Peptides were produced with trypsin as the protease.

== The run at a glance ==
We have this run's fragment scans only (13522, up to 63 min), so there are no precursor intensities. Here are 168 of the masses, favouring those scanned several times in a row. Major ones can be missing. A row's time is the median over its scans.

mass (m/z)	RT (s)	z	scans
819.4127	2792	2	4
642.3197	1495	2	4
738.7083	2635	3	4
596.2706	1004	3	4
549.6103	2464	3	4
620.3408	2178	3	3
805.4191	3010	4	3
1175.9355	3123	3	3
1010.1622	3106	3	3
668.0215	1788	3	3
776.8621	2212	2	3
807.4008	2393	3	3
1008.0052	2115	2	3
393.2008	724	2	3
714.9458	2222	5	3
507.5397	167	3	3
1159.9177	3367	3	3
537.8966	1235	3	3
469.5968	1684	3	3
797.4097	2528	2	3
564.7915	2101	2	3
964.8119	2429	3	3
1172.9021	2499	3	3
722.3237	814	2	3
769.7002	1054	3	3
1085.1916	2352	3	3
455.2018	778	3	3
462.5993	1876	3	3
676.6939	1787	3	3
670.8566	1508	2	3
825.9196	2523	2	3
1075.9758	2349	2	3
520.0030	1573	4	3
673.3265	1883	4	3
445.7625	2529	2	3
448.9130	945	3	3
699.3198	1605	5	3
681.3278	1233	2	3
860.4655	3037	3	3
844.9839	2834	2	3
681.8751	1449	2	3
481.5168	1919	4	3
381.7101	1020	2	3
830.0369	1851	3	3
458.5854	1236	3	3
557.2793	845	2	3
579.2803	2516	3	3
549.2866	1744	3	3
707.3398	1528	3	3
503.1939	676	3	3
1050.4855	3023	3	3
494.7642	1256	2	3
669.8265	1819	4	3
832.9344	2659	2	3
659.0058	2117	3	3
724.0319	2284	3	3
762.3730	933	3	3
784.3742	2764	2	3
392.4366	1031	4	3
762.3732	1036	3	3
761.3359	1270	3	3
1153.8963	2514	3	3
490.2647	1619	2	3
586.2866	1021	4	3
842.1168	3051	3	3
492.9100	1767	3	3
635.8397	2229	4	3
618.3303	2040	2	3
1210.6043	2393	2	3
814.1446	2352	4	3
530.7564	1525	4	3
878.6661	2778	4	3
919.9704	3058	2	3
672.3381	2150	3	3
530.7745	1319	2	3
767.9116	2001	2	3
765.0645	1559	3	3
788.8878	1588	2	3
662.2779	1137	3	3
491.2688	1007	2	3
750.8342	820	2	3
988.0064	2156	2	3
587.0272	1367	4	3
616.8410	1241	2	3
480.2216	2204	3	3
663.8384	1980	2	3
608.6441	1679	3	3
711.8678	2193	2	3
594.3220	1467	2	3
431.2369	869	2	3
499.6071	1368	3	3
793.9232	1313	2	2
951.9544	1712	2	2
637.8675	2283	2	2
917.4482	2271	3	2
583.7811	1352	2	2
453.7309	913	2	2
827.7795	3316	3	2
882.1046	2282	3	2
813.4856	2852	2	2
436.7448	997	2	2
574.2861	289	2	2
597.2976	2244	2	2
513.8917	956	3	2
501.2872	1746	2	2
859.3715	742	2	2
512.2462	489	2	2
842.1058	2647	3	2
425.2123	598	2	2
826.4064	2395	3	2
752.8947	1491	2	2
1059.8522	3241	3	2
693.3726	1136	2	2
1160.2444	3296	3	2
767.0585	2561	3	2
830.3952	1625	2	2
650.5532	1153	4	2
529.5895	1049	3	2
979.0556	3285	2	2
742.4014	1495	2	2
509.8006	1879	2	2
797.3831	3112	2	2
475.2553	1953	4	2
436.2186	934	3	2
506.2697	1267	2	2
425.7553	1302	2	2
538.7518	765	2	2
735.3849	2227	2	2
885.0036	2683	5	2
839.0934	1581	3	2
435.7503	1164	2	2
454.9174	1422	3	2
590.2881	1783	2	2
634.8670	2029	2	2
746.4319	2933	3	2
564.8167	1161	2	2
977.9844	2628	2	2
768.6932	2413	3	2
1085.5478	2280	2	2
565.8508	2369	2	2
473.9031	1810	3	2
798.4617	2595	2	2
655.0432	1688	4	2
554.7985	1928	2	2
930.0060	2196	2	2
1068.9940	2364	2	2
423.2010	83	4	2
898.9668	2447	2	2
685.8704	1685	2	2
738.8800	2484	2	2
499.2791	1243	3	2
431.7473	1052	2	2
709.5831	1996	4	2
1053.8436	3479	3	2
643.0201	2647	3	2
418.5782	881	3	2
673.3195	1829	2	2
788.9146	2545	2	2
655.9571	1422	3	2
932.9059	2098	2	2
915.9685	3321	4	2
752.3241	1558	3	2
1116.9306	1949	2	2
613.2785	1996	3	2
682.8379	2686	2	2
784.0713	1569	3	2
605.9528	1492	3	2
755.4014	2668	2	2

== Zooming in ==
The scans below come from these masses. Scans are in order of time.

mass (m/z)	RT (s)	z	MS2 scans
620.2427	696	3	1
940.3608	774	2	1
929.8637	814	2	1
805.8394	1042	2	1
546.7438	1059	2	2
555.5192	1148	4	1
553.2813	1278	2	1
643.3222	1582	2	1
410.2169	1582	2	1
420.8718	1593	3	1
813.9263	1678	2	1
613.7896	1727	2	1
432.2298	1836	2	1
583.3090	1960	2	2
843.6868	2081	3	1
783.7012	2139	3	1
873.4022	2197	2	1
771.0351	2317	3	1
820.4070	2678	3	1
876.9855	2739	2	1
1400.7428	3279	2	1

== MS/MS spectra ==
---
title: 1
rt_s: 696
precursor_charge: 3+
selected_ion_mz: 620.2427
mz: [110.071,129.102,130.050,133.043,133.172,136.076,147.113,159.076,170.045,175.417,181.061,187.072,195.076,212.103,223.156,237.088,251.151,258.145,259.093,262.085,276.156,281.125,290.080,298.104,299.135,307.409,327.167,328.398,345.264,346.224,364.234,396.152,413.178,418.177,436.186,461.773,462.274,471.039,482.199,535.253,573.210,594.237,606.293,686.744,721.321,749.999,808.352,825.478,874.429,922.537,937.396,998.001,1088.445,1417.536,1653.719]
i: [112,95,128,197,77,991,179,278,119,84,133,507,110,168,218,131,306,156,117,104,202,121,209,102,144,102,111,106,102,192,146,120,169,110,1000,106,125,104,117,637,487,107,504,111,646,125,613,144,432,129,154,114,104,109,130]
Sequence: NPSNC[Carbamidomethyl]YGEESN[Deamidated]AVC[Carbamidomethyl]EK (very strong)
Annotation: 436.19: y3+ | 136.08: imm. Y | 721.32: y6+ | 535.25: y4+ | 808.35: y7+ | 187.07: int(GE) | 606.29: y5+ | 573.21: b5+ | 159.08: int(GE-CO) | 290.08: int(C[Carbamidomethyl]E) | 276.16: y2+ | 133.04: imm. C(cam) | 147.11: y1+ | 413.18: b4+ | 212.10: b2+ | 258.15: y2-H2O+ | 937.40: y8+ | 299.14: b3+ | 281.13: b3-H2O+ | 396.15: b4-NH3+ | 259.09: int(EE) | 418.18: y3-H2O+ | 195.08: b2-NH3+ | 262.09: int(C[Carbamidomethyl]E-CO) | 129.10: y1-H2O+

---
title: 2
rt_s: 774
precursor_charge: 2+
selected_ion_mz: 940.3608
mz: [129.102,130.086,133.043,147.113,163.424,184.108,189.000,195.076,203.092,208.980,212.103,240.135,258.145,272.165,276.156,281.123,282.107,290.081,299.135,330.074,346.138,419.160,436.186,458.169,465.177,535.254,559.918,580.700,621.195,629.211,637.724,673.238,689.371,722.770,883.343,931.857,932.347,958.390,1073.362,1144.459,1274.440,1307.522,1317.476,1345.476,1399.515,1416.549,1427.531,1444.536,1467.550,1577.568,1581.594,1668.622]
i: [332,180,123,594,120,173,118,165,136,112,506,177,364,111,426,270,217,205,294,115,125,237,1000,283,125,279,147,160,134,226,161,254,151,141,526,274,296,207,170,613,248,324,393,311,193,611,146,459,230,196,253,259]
Relative to scan 1, the neutral mass is about 21.00 Da heavier. Shared peaks include that scan's b2+, b3+, y1+, y2+, y3+ and y4+. Shifted by that mass: scan 1's y8+ to 958.39.
Sequence: NPSNC[Carbamidomethyl]YGEESNAVC[Carbamidomethyl]EK and a sodium ion in place of a proton (+21.982 Da), position not fixed by the fragments (strong)
Annotation: 436.19: y3+ | 1144.46: y10+ | 1416.55: a13+ | 147.11: y1+ | 883.34: y15++ | 212.10: b2+ | 1444.54: b13+ | 276.16: y2+ | 1317.48: a12+ | 258.15: y2-H2O+ | 129.10: y1-H2O+ | 1307.52: y11+ | 1345.48: b12+ | 299.14: b3+ | 535.25: y4+ | 931.86: parent-NH3++ | 281.12: b3-H2O+ | 1668.62: y14+ | 1581.59: y13+ | 1274.44: b11+ | 419.16: y3-NH3+ | 1467.55: y12+ | 282.11: b3-NH3+ | 958.39: y8+ | 290.08: int(C[Carbamidomethyl]E) | 130.09: y1-NH3+ | 184.11: a2+ | 1073.36: b9+ | 195.08: b2-NH3+ | 133.04: imm. C(cam)

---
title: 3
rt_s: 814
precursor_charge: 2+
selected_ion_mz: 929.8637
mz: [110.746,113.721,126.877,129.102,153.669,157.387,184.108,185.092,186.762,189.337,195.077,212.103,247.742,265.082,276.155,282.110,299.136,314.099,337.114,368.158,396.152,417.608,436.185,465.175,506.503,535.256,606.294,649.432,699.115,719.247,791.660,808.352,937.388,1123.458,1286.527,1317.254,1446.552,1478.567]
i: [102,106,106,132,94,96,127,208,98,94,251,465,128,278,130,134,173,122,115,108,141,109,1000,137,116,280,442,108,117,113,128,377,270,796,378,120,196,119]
The same neutral mass as scan 1, in a different charge state, but 2 min later. The peaks in common include scan 1's b2+, b3+, y2+, y3+, y4+, y5+, y7+ and y8+.
Sequence: NPSNC[Carbamidomethyl]YGEESN[Deamidated]AVC[Carbamidomethyl]EK (very strong)
Annotation: 436.19: y3+ | 1123.46: y10+ | 212.10: b2+ | 606.29: y5+ | 1286.53: y11+ | 808.35: y7+ | 535.26: y4+ | 937.39: y8+ | 195.08: b2-NH3+ | 185.09: int(PS) | 1446.55: y12+ | 299.14: b3+ | 396.15: b4-NH3+ | 282.11: b3-NH3+ | 129.10: y1-H2O+ | 276.16: y2+ | 184.11: a2+ | 719.25: b6-NH3+

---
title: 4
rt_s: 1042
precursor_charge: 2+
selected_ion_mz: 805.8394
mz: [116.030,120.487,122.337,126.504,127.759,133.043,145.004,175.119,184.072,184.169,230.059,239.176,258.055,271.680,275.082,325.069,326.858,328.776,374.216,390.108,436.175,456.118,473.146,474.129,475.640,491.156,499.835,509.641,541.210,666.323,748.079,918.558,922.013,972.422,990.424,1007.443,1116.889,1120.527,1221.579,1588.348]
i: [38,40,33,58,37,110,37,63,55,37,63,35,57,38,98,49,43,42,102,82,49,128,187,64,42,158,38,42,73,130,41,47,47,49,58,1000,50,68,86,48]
Sequence: C[Carbamidomethyl]NDTIPEDYEAQR (very strong)
Annotation: 1007.44: y8+ | 473.15: b4-H2O+ | 491.16: b4+ | 666.32: y5+ | 133.04: a1+ | 374.22: y3+ | 275.08: b2+ | 1221.58: y10+ | 390.11: b3+ | 1120.53: y9+ | 474.13: b4-NH3+ | 175.12: y1+ | 990.42: y8-NH3+ | 258.06: b2-NH3+

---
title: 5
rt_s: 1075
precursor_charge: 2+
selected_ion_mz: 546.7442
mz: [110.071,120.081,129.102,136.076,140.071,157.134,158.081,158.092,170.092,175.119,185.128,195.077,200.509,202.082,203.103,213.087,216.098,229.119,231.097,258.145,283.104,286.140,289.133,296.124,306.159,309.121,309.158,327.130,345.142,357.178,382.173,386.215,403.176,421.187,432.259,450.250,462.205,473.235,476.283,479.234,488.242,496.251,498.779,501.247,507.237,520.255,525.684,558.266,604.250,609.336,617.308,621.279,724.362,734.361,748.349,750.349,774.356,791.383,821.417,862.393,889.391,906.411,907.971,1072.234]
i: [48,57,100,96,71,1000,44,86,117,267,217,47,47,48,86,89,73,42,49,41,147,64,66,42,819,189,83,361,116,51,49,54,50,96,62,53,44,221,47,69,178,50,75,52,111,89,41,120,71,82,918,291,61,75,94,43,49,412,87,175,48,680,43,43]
Sequence: ETNMPVDMR (very strong)
Annotation: 617.31: y5+ | 306.16: y2+ | 327.13: b3-H2O+ | 175.12: y1+ | 862.39: y7+ | 345.14: b3+ | 421.19: y3+ | 748.35: y6+ | 213.09: b2-H2O+ | 520.26: y4+ | 158.09: y1-NH3+ | 203.10: a2+ | 309.16: y5++ | 289.13: y2-NH3+ | 403.18: y3-H2O+ | 231.10: b2+
Likely interfering peptide: AIDGLNSNMR/2 at m/z 545.77, with 185.13: b2+ | 357.18: b4+ | 507.24: y4+ | 621.28: y5+ | 734.36: y6+ | 791.38: y7+ | 906.41: y8+

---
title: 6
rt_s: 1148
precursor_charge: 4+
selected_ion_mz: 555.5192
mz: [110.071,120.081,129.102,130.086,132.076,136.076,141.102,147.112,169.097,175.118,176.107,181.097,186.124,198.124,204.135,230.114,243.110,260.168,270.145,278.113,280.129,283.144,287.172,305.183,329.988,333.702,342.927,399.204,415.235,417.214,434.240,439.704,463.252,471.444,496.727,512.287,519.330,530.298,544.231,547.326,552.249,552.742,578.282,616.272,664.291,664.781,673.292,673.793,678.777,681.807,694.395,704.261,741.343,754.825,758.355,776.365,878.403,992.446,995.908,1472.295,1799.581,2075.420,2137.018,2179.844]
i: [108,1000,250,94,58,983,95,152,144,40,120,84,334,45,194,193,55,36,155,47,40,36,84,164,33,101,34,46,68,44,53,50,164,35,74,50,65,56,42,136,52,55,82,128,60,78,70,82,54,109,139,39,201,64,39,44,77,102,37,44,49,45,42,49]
Sequence: [Carbamidomethyl]-FTKIFYNQQNHYDGTTGK (moderate)
Annotation: 120.08: imm. F | 136.08: imm. Y | 186.12: y2-H2O+ | 129.10: y1-H2O+ | 741.34: y7+ | 204.14: y2+ | 305.18: y3+ | 463.25: y5+ | 147.11: y1+ | 694.40: b5+ | 547.33: b4+ | 616.27: y11-NH3++ | 681.81: y12++ | 110.07: imm. H | 992.45: y9+ | 130.09: y1-NH3+ | 287.17: y3-H2O+ | 578.28: y6+ | 673.79: y12-NH3++ M+1 | 878.40: y8+ | 496.73: y9++ | 673.29: y12-NH3++ | 519.33: a4+ | 754.83: y13-NH3++ | 530.30: b4-NH3+ | 243.11: int(NQ) | 434.24: b3+ | 439.70: y8++ | 278.11: int(YN) | 417.21: b3-NH3+

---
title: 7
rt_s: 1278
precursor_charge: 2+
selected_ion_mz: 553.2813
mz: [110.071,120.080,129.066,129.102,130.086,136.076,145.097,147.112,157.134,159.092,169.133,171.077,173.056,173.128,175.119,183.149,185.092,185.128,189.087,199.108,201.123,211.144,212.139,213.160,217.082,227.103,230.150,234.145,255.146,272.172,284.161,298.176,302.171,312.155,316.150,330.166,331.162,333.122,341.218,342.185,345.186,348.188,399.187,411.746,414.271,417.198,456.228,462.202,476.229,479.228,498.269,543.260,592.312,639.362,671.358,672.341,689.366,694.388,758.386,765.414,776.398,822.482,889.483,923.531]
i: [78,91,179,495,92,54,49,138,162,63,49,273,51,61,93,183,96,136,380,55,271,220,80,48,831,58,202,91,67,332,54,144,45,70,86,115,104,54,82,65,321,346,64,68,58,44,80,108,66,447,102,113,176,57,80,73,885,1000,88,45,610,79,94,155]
Sequence: TDISPLMNSK (very strong)
Annotation: 689.37: y6+ | 217.08: b2+ | 776.40: y7+ | 129.10: y1-H2O+ | 479.23: y4+ | 189.09: a2+ | 348.19: y3+ | 345.19: y6++ | 201.12: int(IS) | 211.14: int(PL) | 183.15: int(PL-CO) | 592.31: y5+ | 298.18: int(ISP) | 147.11: y1+ | 330.17: b3+ | 543.26: int(PLMNS) | 462.20: y4-NH3+ | 331.16: y3-NH3+ | 185.09: int(SP) | 889.48: y8+ | 130.09: y1-NH3+ | 234.15: y2+ | 316.15: int(DIS) | 456.23: int(PLMN) | 671.36: y6-H2O+ | 672.34: y6-NH3+ | 312.16: b3-H2O+ | 342.19: int(PLM) | 399.19: b4-H2O+ | 173.13: int(IS-CO) | 333.12: int(MNS) | 302.17: a3+ | 417.20: b4+

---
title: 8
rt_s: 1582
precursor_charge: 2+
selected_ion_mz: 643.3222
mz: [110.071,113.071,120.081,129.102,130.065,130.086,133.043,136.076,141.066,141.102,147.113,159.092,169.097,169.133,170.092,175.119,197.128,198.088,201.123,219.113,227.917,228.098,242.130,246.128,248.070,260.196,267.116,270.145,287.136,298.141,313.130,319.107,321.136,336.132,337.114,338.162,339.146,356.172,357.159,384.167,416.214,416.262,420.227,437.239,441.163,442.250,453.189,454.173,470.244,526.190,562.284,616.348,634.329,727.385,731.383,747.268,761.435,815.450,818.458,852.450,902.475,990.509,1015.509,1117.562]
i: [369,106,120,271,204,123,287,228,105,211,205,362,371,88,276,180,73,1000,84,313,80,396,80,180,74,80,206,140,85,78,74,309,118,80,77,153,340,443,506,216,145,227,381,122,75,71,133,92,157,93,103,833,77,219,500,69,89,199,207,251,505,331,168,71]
Sequence: [Delta:H(2)C(2)]-NGWSAQPVC[Carbamidomethyl]IK (strong)
Annotation: 198.09: b2+ | 616.35: y5+ | 357.16: int(PVC[Carbamidomethyl]) | 902.48: y8+ | 356.17: a3+ | 420.23: y3+ | 159.09: imm. W | 133.04: imm. C(cam) | 170.09: a2+ | 129.10: y1-H2O+ | 727.39: y6-NH3+ | 384.17: b3+ | 147.11: y1+ | 815.45: y7+ | 470.24: int(PVC[Carbamidomethyl]I) | 453.19: b4-H2O+ | 130.09: y1-NH3+ | 113.07: a1+ | 141.07: b1+ | 454.17: b4-NH3+ | 287.14: int(SAQ) | 260.20: y2+

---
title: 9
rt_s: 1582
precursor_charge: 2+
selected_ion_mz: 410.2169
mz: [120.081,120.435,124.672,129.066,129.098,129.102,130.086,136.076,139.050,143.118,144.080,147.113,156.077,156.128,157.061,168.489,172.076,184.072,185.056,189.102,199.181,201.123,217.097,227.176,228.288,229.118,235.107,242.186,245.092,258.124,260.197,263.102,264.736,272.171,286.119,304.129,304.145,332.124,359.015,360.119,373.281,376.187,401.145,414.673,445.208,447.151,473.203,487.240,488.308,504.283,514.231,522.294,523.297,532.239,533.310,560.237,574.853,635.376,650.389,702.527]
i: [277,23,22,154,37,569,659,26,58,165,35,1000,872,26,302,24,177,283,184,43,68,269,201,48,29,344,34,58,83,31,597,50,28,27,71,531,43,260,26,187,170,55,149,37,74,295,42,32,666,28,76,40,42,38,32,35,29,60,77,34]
Sequence: DS[Dehydrated]FDIIK (weak); else D[Dehydrated]SFDIIK (very weak)
Annotation (first sequence): 147.11: y1+ | 488.31: y4+ | 130.09: y1-NH3+ | 260.20: y2+ | 129.10: y1-H2O+ | 304.13: a3+ | 229.12: int(DI) | 157.06: a2+ | 447.15: b4+ | 120.08: imm. F | 201.12: int(DI-CO) | 332.12: b3+ | 217.10: int(S[Dehydrated]F) | 185.06: b2+ | 373.28: y3+ | 445.21: int(S[Dehydrated]FDI) | 199.18: int(II-CO) | 635.38: y5+ | 242.19: y2-H2O+ | 376.19: int(FDI) | 263.10: int(FD) | 227.18: int(II) | 189.10: int(S[Dehydrated]F-CO) | 532.24: a5+ | 560.24: b5+ | 235.11: int(FD-CO)

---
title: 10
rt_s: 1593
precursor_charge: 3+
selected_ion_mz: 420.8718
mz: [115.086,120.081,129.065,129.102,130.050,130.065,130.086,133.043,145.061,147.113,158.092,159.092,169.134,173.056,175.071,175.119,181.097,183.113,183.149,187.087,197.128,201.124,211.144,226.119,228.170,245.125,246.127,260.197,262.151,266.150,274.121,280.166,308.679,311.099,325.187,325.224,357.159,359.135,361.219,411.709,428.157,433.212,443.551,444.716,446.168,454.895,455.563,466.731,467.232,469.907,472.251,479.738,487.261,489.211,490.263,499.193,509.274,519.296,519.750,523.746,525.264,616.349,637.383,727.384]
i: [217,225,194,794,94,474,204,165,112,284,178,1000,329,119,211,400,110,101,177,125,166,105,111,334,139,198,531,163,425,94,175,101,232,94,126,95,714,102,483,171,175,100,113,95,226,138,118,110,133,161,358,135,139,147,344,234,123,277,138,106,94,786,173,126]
Compared with scan 8, this peptide measures about 25.04 Da lighter. Shared peaks include scan 8's y1+, y2+ and y5+. Shifted by that mass: scan 8's b2+ to 173.06, b3+ to 359.14.
Sequence: N[Deamidated]GWSAQPVC[Carbamidomethyl]IK (very strong)
Annotation: 159.09: imm. W | 129.10: y1-H2O+ | 616.35: y5+ | 357.16: int(PVC[Carbamidomethyl]) | 147.11: y1+ | 519.30: y4+ | 499.19: b5-H2O+ | 308.68: y5++ | 446.17: b4+ | 130.09: y1-NH3+ | 428.16: b4-H2O+ | 133.04: imm. C(cam) | 260.20: y2+ | 727.38: y6-NH3+ | 325.19: int(QPV) | 173.06: b2+ | 145.06: a2+ | 359.14: b3+

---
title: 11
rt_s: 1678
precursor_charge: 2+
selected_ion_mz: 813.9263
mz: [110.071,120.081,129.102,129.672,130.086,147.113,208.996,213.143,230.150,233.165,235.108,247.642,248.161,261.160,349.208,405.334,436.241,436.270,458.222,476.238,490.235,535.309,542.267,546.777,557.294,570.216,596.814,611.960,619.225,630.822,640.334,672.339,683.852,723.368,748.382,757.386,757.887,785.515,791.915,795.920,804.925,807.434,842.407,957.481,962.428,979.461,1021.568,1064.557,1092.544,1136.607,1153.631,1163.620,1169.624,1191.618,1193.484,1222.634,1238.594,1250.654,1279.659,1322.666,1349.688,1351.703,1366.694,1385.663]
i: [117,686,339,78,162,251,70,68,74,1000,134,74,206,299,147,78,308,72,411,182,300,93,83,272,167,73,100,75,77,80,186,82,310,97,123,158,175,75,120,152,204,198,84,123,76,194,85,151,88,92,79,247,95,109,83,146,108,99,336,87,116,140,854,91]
Sequence: YIVRYKTPEEEAK via the M+1 peak (moderate)
Annotation: 458.22: y4-H2O+ | 129.10: y1-H2O+ | 1279.66: b10+ | 147.11: y1+ | 804.93: parent-NH3++ | 640.33: b10++ | 476.24: y4+ | 130.09: y1-NH3+ | 1349.69: y11+ | 1250.65: y10+ | 723.37: y12-NH3++ | 1021.57: b8+

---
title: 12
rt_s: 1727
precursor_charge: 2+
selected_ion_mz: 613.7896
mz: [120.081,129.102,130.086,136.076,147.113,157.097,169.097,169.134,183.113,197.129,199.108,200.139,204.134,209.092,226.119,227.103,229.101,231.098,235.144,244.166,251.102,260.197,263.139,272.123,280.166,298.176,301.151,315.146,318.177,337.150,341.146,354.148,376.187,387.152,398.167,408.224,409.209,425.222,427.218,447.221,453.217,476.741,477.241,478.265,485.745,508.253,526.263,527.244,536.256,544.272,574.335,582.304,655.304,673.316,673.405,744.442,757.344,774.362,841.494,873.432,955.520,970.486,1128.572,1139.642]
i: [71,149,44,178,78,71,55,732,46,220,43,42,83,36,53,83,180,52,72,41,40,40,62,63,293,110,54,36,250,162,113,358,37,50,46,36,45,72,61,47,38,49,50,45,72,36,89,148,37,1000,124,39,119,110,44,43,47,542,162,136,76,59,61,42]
Sequence: C[Pyro-carbamidomethyl]LPVTEPENGK (moderate)
Annotation: 544.27: y5+ | 169.13: int(PV-CO) | 774.36: y7+ | 354.15: b3+ | 280.17: int(PVT-H2O) | 318.18: y3+ | 197.13: int(PV) | 229.10: a2+ | 129.10: y1-H2O+ | 527.24: y5-NH3+ | 873.43: y8+ | 655.30: y6-H2O+ | 341.15: int(PEN) | 673.32: y6+ | 298.18: int(PVT) | 526.26: y5-H2O+ | 204.13: y2+ | 227.10: int(EP) | 147.11: y1+ | 485.75: y9++ | 425.22: a4+ | 427.22: int(PVTE) | 970.49: y9+ | 301.15: y3-NH3+ | 231.10: int(TE) | 477.24: y9-H2O++ M+1 | 476.74: y9-H2O++ | 447.22: y4+ | 398.17: int(PENG) | 130.09: y1-NH3+ | 199.11: int(EP-CO) | 453.22: b4+ | 536.26: b5-H2O+ | 209.09: int(EP-H2O)

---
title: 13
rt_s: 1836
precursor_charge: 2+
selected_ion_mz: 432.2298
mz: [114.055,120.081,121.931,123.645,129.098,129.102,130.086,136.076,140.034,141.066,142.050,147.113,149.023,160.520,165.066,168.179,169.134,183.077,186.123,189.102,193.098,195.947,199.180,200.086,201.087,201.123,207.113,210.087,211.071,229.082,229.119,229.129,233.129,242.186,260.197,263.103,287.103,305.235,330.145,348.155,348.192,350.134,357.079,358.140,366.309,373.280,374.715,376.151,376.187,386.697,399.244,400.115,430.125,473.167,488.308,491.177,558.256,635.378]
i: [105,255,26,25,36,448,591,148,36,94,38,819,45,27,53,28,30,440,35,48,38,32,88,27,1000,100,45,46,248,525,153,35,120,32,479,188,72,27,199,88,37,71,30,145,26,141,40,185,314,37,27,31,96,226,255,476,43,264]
Sequence: [Delta:H(2)C(2)]-DSFDIIK (strong)
Annotation: 201.09: a2+ | 147.11: y1+ | 130.09: y1-NH3+ | 229.08: b2+ | 260.20: y2+ | 491.18: b4+ | 129.10: y1-H2O+ | 376.19: int(FDI) | 635.38: y5+ | 120.08: imm. F | 488.31: y4+ | 211.07: b2-H2O+ | 473.17: b4-H2O+ | 263.10: int(FD) | 376.15: b3+ | 229.12: int(DI) | 358.14: b3-H2O+ | 373.28: y3+ | 114.06: a1+ | 201.12: int(DI-CO) | 348.16: a3+ | 350.13: int(SFD) | 142.05: b1+ | 242.19: y2-H2O+

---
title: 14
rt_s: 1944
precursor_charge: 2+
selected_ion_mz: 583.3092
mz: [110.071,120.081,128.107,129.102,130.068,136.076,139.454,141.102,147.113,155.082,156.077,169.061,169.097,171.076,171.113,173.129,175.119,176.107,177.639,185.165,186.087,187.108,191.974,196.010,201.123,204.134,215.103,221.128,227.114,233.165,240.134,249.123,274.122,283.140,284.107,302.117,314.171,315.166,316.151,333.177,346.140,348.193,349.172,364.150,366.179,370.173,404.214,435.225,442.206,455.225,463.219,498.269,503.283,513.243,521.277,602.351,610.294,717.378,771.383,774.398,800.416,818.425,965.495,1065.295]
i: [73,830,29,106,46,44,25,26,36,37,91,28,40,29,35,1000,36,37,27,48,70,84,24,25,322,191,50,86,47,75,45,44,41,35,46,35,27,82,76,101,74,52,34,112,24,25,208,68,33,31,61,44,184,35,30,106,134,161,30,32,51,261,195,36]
Sequence: SLFTDVVAEK[Carbamidomethyl] (weak); else SLFTDVVAE[Carbamidomethyl]K (very weak)
Annotation (first sequence): 173.13: a2+ | 120.08: imm. F | 201.12: b2+ | 818.43: y7+ | 404.21: y3+ | 965.50: y8+ | 204.13: y1+ | 503.28: y4+ | 717.38: y6+ | 364.15: int(FTD) | 602.35: y5+ | 333.18: y2+ | 221.13: int(FT-CO) | 187.11: y1-NH3+ | 315.17: y2-H2O+ | 316.15: y2-NH3+ | 346.14: int(FTD-H2O) | 463.22: int(FTDV) | 348.19: b3+ | 800.42: y7-H2O+ | 215.10: int(DV) | 249.12: int(FT) | 171.11: int(VA) | 314.17: int(DVV)

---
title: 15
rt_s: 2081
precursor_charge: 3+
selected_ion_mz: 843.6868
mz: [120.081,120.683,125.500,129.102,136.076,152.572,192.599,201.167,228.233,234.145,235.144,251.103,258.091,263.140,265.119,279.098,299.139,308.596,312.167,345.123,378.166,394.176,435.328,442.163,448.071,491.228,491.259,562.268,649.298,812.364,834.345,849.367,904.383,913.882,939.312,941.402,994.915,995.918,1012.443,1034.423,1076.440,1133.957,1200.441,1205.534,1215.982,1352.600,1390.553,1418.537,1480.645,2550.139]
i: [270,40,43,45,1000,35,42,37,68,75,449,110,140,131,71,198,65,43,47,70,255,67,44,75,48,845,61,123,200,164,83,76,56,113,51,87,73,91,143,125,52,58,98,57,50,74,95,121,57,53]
Sequence: VYDYYETDEFAVAEYSAPC[Carbamidomethyl]SK + a sodium ion in place of a proton (+21.982 Da) (site open) (strong)
Annotation: 136.08: imm. Y | 491.23: y4+ | 235.14: a2+ | 120.08: imm. F | 378.17: b3+ | 649.30: y6+ | 279.10: int(YD) | 812.36: y7+ | 1012.44: y9+ | 258.09: int(PC[Carbamidomethyl]) | 263.14: b2+ | 562.27: y5+ | 1418.54: b11+ | 251.10: int(YS) | 1200.44: b9+ | 1390.55: a11+ | 941.40: y8+ | 234.15: y2+ | 442.16: int(YDY) | 994.92: y17++ | 345.12: int(PC[Carbamidomethyl]S) | 394.18: y3+ | 1133.96: y19++ | 1480.65: y13+ | 904.38: y16-H2O++ | 1076.44: y18++ | 129.10: y1-H2O+

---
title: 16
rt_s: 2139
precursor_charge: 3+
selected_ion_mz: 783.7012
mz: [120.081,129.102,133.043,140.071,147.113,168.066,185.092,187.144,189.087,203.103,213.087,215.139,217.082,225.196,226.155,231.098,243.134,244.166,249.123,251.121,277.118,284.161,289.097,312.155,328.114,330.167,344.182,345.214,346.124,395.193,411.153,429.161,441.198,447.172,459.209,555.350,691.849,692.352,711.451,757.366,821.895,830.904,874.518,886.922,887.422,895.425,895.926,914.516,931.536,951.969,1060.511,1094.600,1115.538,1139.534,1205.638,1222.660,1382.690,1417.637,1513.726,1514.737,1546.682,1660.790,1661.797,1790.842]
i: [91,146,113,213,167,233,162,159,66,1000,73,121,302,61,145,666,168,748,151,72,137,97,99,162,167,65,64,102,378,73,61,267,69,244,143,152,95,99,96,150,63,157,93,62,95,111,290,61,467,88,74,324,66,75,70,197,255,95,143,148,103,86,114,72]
Sequence: no peptide assigned

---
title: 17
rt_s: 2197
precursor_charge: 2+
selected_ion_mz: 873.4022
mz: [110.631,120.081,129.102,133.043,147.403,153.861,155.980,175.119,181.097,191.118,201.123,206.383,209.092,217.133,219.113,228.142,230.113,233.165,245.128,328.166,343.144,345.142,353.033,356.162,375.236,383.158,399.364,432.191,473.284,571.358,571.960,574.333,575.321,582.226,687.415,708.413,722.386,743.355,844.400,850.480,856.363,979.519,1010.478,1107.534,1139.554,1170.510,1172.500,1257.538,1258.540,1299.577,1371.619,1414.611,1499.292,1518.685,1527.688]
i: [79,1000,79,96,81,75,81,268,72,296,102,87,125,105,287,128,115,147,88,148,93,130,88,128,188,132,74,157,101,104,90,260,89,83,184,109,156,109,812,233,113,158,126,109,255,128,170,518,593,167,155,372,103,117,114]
Sequence: unidentified

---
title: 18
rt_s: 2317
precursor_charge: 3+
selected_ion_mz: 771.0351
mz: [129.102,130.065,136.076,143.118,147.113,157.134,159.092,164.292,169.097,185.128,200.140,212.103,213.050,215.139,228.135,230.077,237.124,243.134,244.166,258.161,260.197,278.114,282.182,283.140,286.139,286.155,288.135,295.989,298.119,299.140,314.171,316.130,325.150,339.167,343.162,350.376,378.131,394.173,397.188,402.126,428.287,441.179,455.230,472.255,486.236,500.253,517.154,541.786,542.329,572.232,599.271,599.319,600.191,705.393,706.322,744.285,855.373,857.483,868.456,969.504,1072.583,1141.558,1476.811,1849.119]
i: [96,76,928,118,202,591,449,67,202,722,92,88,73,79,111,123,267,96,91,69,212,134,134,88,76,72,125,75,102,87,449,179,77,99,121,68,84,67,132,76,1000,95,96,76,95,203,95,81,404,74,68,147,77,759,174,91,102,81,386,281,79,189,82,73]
Sequence: ALEWVGGIDNDGDTYYNPALK (very strong)
Annotation: 428.29: y4+ | 136.08: imm. Y | 705.39: y6+ | 185.13: b2+ | 157.13: a2+ | 159.09: imm. W | 314.17: b3+ | 542.33: y5+ | 868.46: y7+ | 969.50: y8+ | 260.20: y2+ | 500.25: b4+ | 147.11: y1+ | 169.10: int(PA) | 1141.56: y10+ | 316.13: int(EW) | 599.32: b5+ | 278.11: int(YN) | 282.18: int(PAL) | 288.14: int(EW-CO) | 230.08: int(DN) | 343.16: int(IDN) | 228.14: int(GGI) | 298.12: int(EW-H2O) | 129.10: y1-H2O+ | 243.13: int(LE) | 441.18: int(YYN) | 212.10: int(NP) | 283.14: int(NPA) | 215.14: int(LE-CO) | 286.14: int(GID) | 402.13: int(DNDG) | 472.26: a4+ | 286.16: int(WV) | 258.16: int(WV-CO)

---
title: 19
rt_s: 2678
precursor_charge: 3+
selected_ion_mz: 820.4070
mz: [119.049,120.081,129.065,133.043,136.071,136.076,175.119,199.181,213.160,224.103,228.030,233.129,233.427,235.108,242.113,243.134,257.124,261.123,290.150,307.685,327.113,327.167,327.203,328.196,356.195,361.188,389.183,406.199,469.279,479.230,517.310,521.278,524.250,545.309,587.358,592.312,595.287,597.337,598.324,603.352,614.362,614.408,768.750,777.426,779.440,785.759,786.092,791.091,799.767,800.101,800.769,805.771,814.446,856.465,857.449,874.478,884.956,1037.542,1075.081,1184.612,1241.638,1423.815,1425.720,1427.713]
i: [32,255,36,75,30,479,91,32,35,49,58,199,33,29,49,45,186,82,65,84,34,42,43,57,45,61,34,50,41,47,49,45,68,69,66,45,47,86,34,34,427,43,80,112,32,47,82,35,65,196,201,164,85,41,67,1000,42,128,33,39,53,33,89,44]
Sequence: AGQVLEYLC[Carbamidomethyl]PSGFYPYPTQIR (very strong)
Annotation: 136.08: imm. Y | 614.36: y5+ | 120.08: imm. F | 233.13: int(YP-CO) | 257.12: b3+ | 1037.54: y8+ | 777.43: y6+ | 175.12: y1+ | 1425.72: y12+ | 597.34: y5-NH3+ | 307.69: y5++ | 261.12: int(YP) | 133.04: imm. C(cam) | 857.45: b8-NH3+ | 328.20: a4+ | 1241.64: y10+ | 406.20: int(LEY) | 224.10: int(PSG-H2O) | 517.31: y4+ | 242.11: int(PSG) | 356.20: b4+ | 243.13: int(LE) | 327.17: int(PTQ) | 856.47: b8-H2O+ | 469.28: b5+ | 1184.61: y9+ | 129.07: b2+ | 213.16: int(VL) | 389.18: int(PSGF) | 598.32: b6+

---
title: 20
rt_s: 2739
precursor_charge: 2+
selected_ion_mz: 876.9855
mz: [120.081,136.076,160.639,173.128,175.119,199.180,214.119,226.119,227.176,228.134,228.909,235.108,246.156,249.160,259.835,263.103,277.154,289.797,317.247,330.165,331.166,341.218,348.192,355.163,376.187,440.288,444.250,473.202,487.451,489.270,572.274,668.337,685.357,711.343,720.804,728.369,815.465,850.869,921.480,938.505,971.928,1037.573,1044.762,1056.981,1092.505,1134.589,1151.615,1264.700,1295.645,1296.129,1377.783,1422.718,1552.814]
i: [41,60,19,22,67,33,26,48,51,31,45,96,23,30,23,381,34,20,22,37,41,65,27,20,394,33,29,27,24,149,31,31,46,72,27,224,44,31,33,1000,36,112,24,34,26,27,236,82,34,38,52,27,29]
Sequence: DFILLNVPIPQEQAR (very strong)
Annotation: 938.51: y8+ | 376.19: b3+ | 263.10: b2+ | 1151.62: y10+ | 728.37: y6+ | 489.27: b4+ | 1037.57: y9+ | 235.11: a2+ | 1264.70: y11+ | 711.34: y6-NH3+ | 175.12: y1+ | 341.22: int(LLN) | 1377.78: y12+ | 227.18: int(IL) | 226.12: int(PQ) | 815.47: b7+ | 120.08: imm. F | 440.29: int(LLNV) | 199.18: int(IL-CO) | 921.48: y8-NH3+ | 228.13: int(LN) | 1134.59: y10-NH3+ | 348.19: a3+ | 214.12: int(NV) | 246.16: y2+ | 355.16: int(PQE)

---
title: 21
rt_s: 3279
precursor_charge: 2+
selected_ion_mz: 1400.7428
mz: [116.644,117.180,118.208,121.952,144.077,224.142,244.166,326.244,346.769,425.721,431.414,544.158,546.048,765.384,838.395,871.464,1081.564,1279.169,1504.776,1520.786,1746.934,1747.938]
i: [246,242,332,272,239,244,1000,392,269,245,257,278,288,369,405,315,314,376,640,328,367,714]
Sequence: IVLLDESFHPLNELVPLVYVEDPK plus a sodium ion in place of a proton (+21.982 Da), site not determined (weak)
Annotation: 244.17: y2+ | 1747.94: y15+ M+1 | 326.24: b3+ | 1279.17: b22++ | 1746.93: y15+ | 1081.56: y9+

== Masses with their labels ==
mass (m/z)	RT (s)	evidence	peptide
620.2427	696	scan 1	NPSNC[Carbamidomethyl]YGEESN[Deamidated]AVC[Carbamidomethyl]EK
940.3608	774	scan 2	NPSNC[Carbamidomethyl]YGEESNAVC[Carbamidomethyl]EK, carrying a sodium ion in place of a proton (+21.982 Da) at an undetermined site
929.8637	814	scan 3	NPSNC[Carbamidomethyl]YGEESN[Deamidated]AVC[Carbamidomethyl]EK
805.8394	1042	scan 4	C[Carbamidomethyl]NDTIPEDYEAQR
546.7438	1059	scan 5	ETNMPVDMR
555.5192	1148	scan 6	[Carbamidomethyl]-FTKIFYNQQNHYDGTTGK (uncertain)
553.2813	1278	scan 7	TDISPLMNSK
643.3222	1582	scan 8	[Delta:H(2)C(2)]-NGWSAQPVC[Carbamidomethyl]IK
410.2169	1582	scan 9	DS[Dehydrated]FDIIK (site uncertain)
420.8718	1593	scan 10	N[Deamidated]GWSAQPVC[Carbamidomethyl]IK
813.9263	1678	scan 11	YIVRYKTPEEEAK via the M+1 peak (uncertain)
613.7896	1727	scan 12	C[Pyro-carbamidomethyl]LPVTEPENGK (uncertain)
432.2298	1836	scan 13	[Delta:H(2)C(2)]-DSFDIIK
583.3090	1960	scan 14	SLFTDVVAEK[Carbamidomethyl] (only a guess)
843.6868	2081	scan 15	VYDYYETDEFAVAEYSAPC[Carbamidomethyl]SK, carrying a sodium ion in place of a proton (+21.982 Da) at an undetermined site
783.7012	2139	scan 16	not assigned
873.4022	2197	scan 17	not assigned
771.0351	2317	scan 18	ALEWVGGIDNDGDTYYNPALK
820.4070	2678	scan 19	AGQVLEYLC[Carbamidomethyl]PSGFYPYPTQIR
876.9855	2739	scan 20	DFILLNVPIPQEQAR
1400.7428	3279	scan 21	IVLLDESFHPLNELVPLVYVEDPK plus a sodium ion in place of a proton (+21.982 Da), site not determined (only a guess)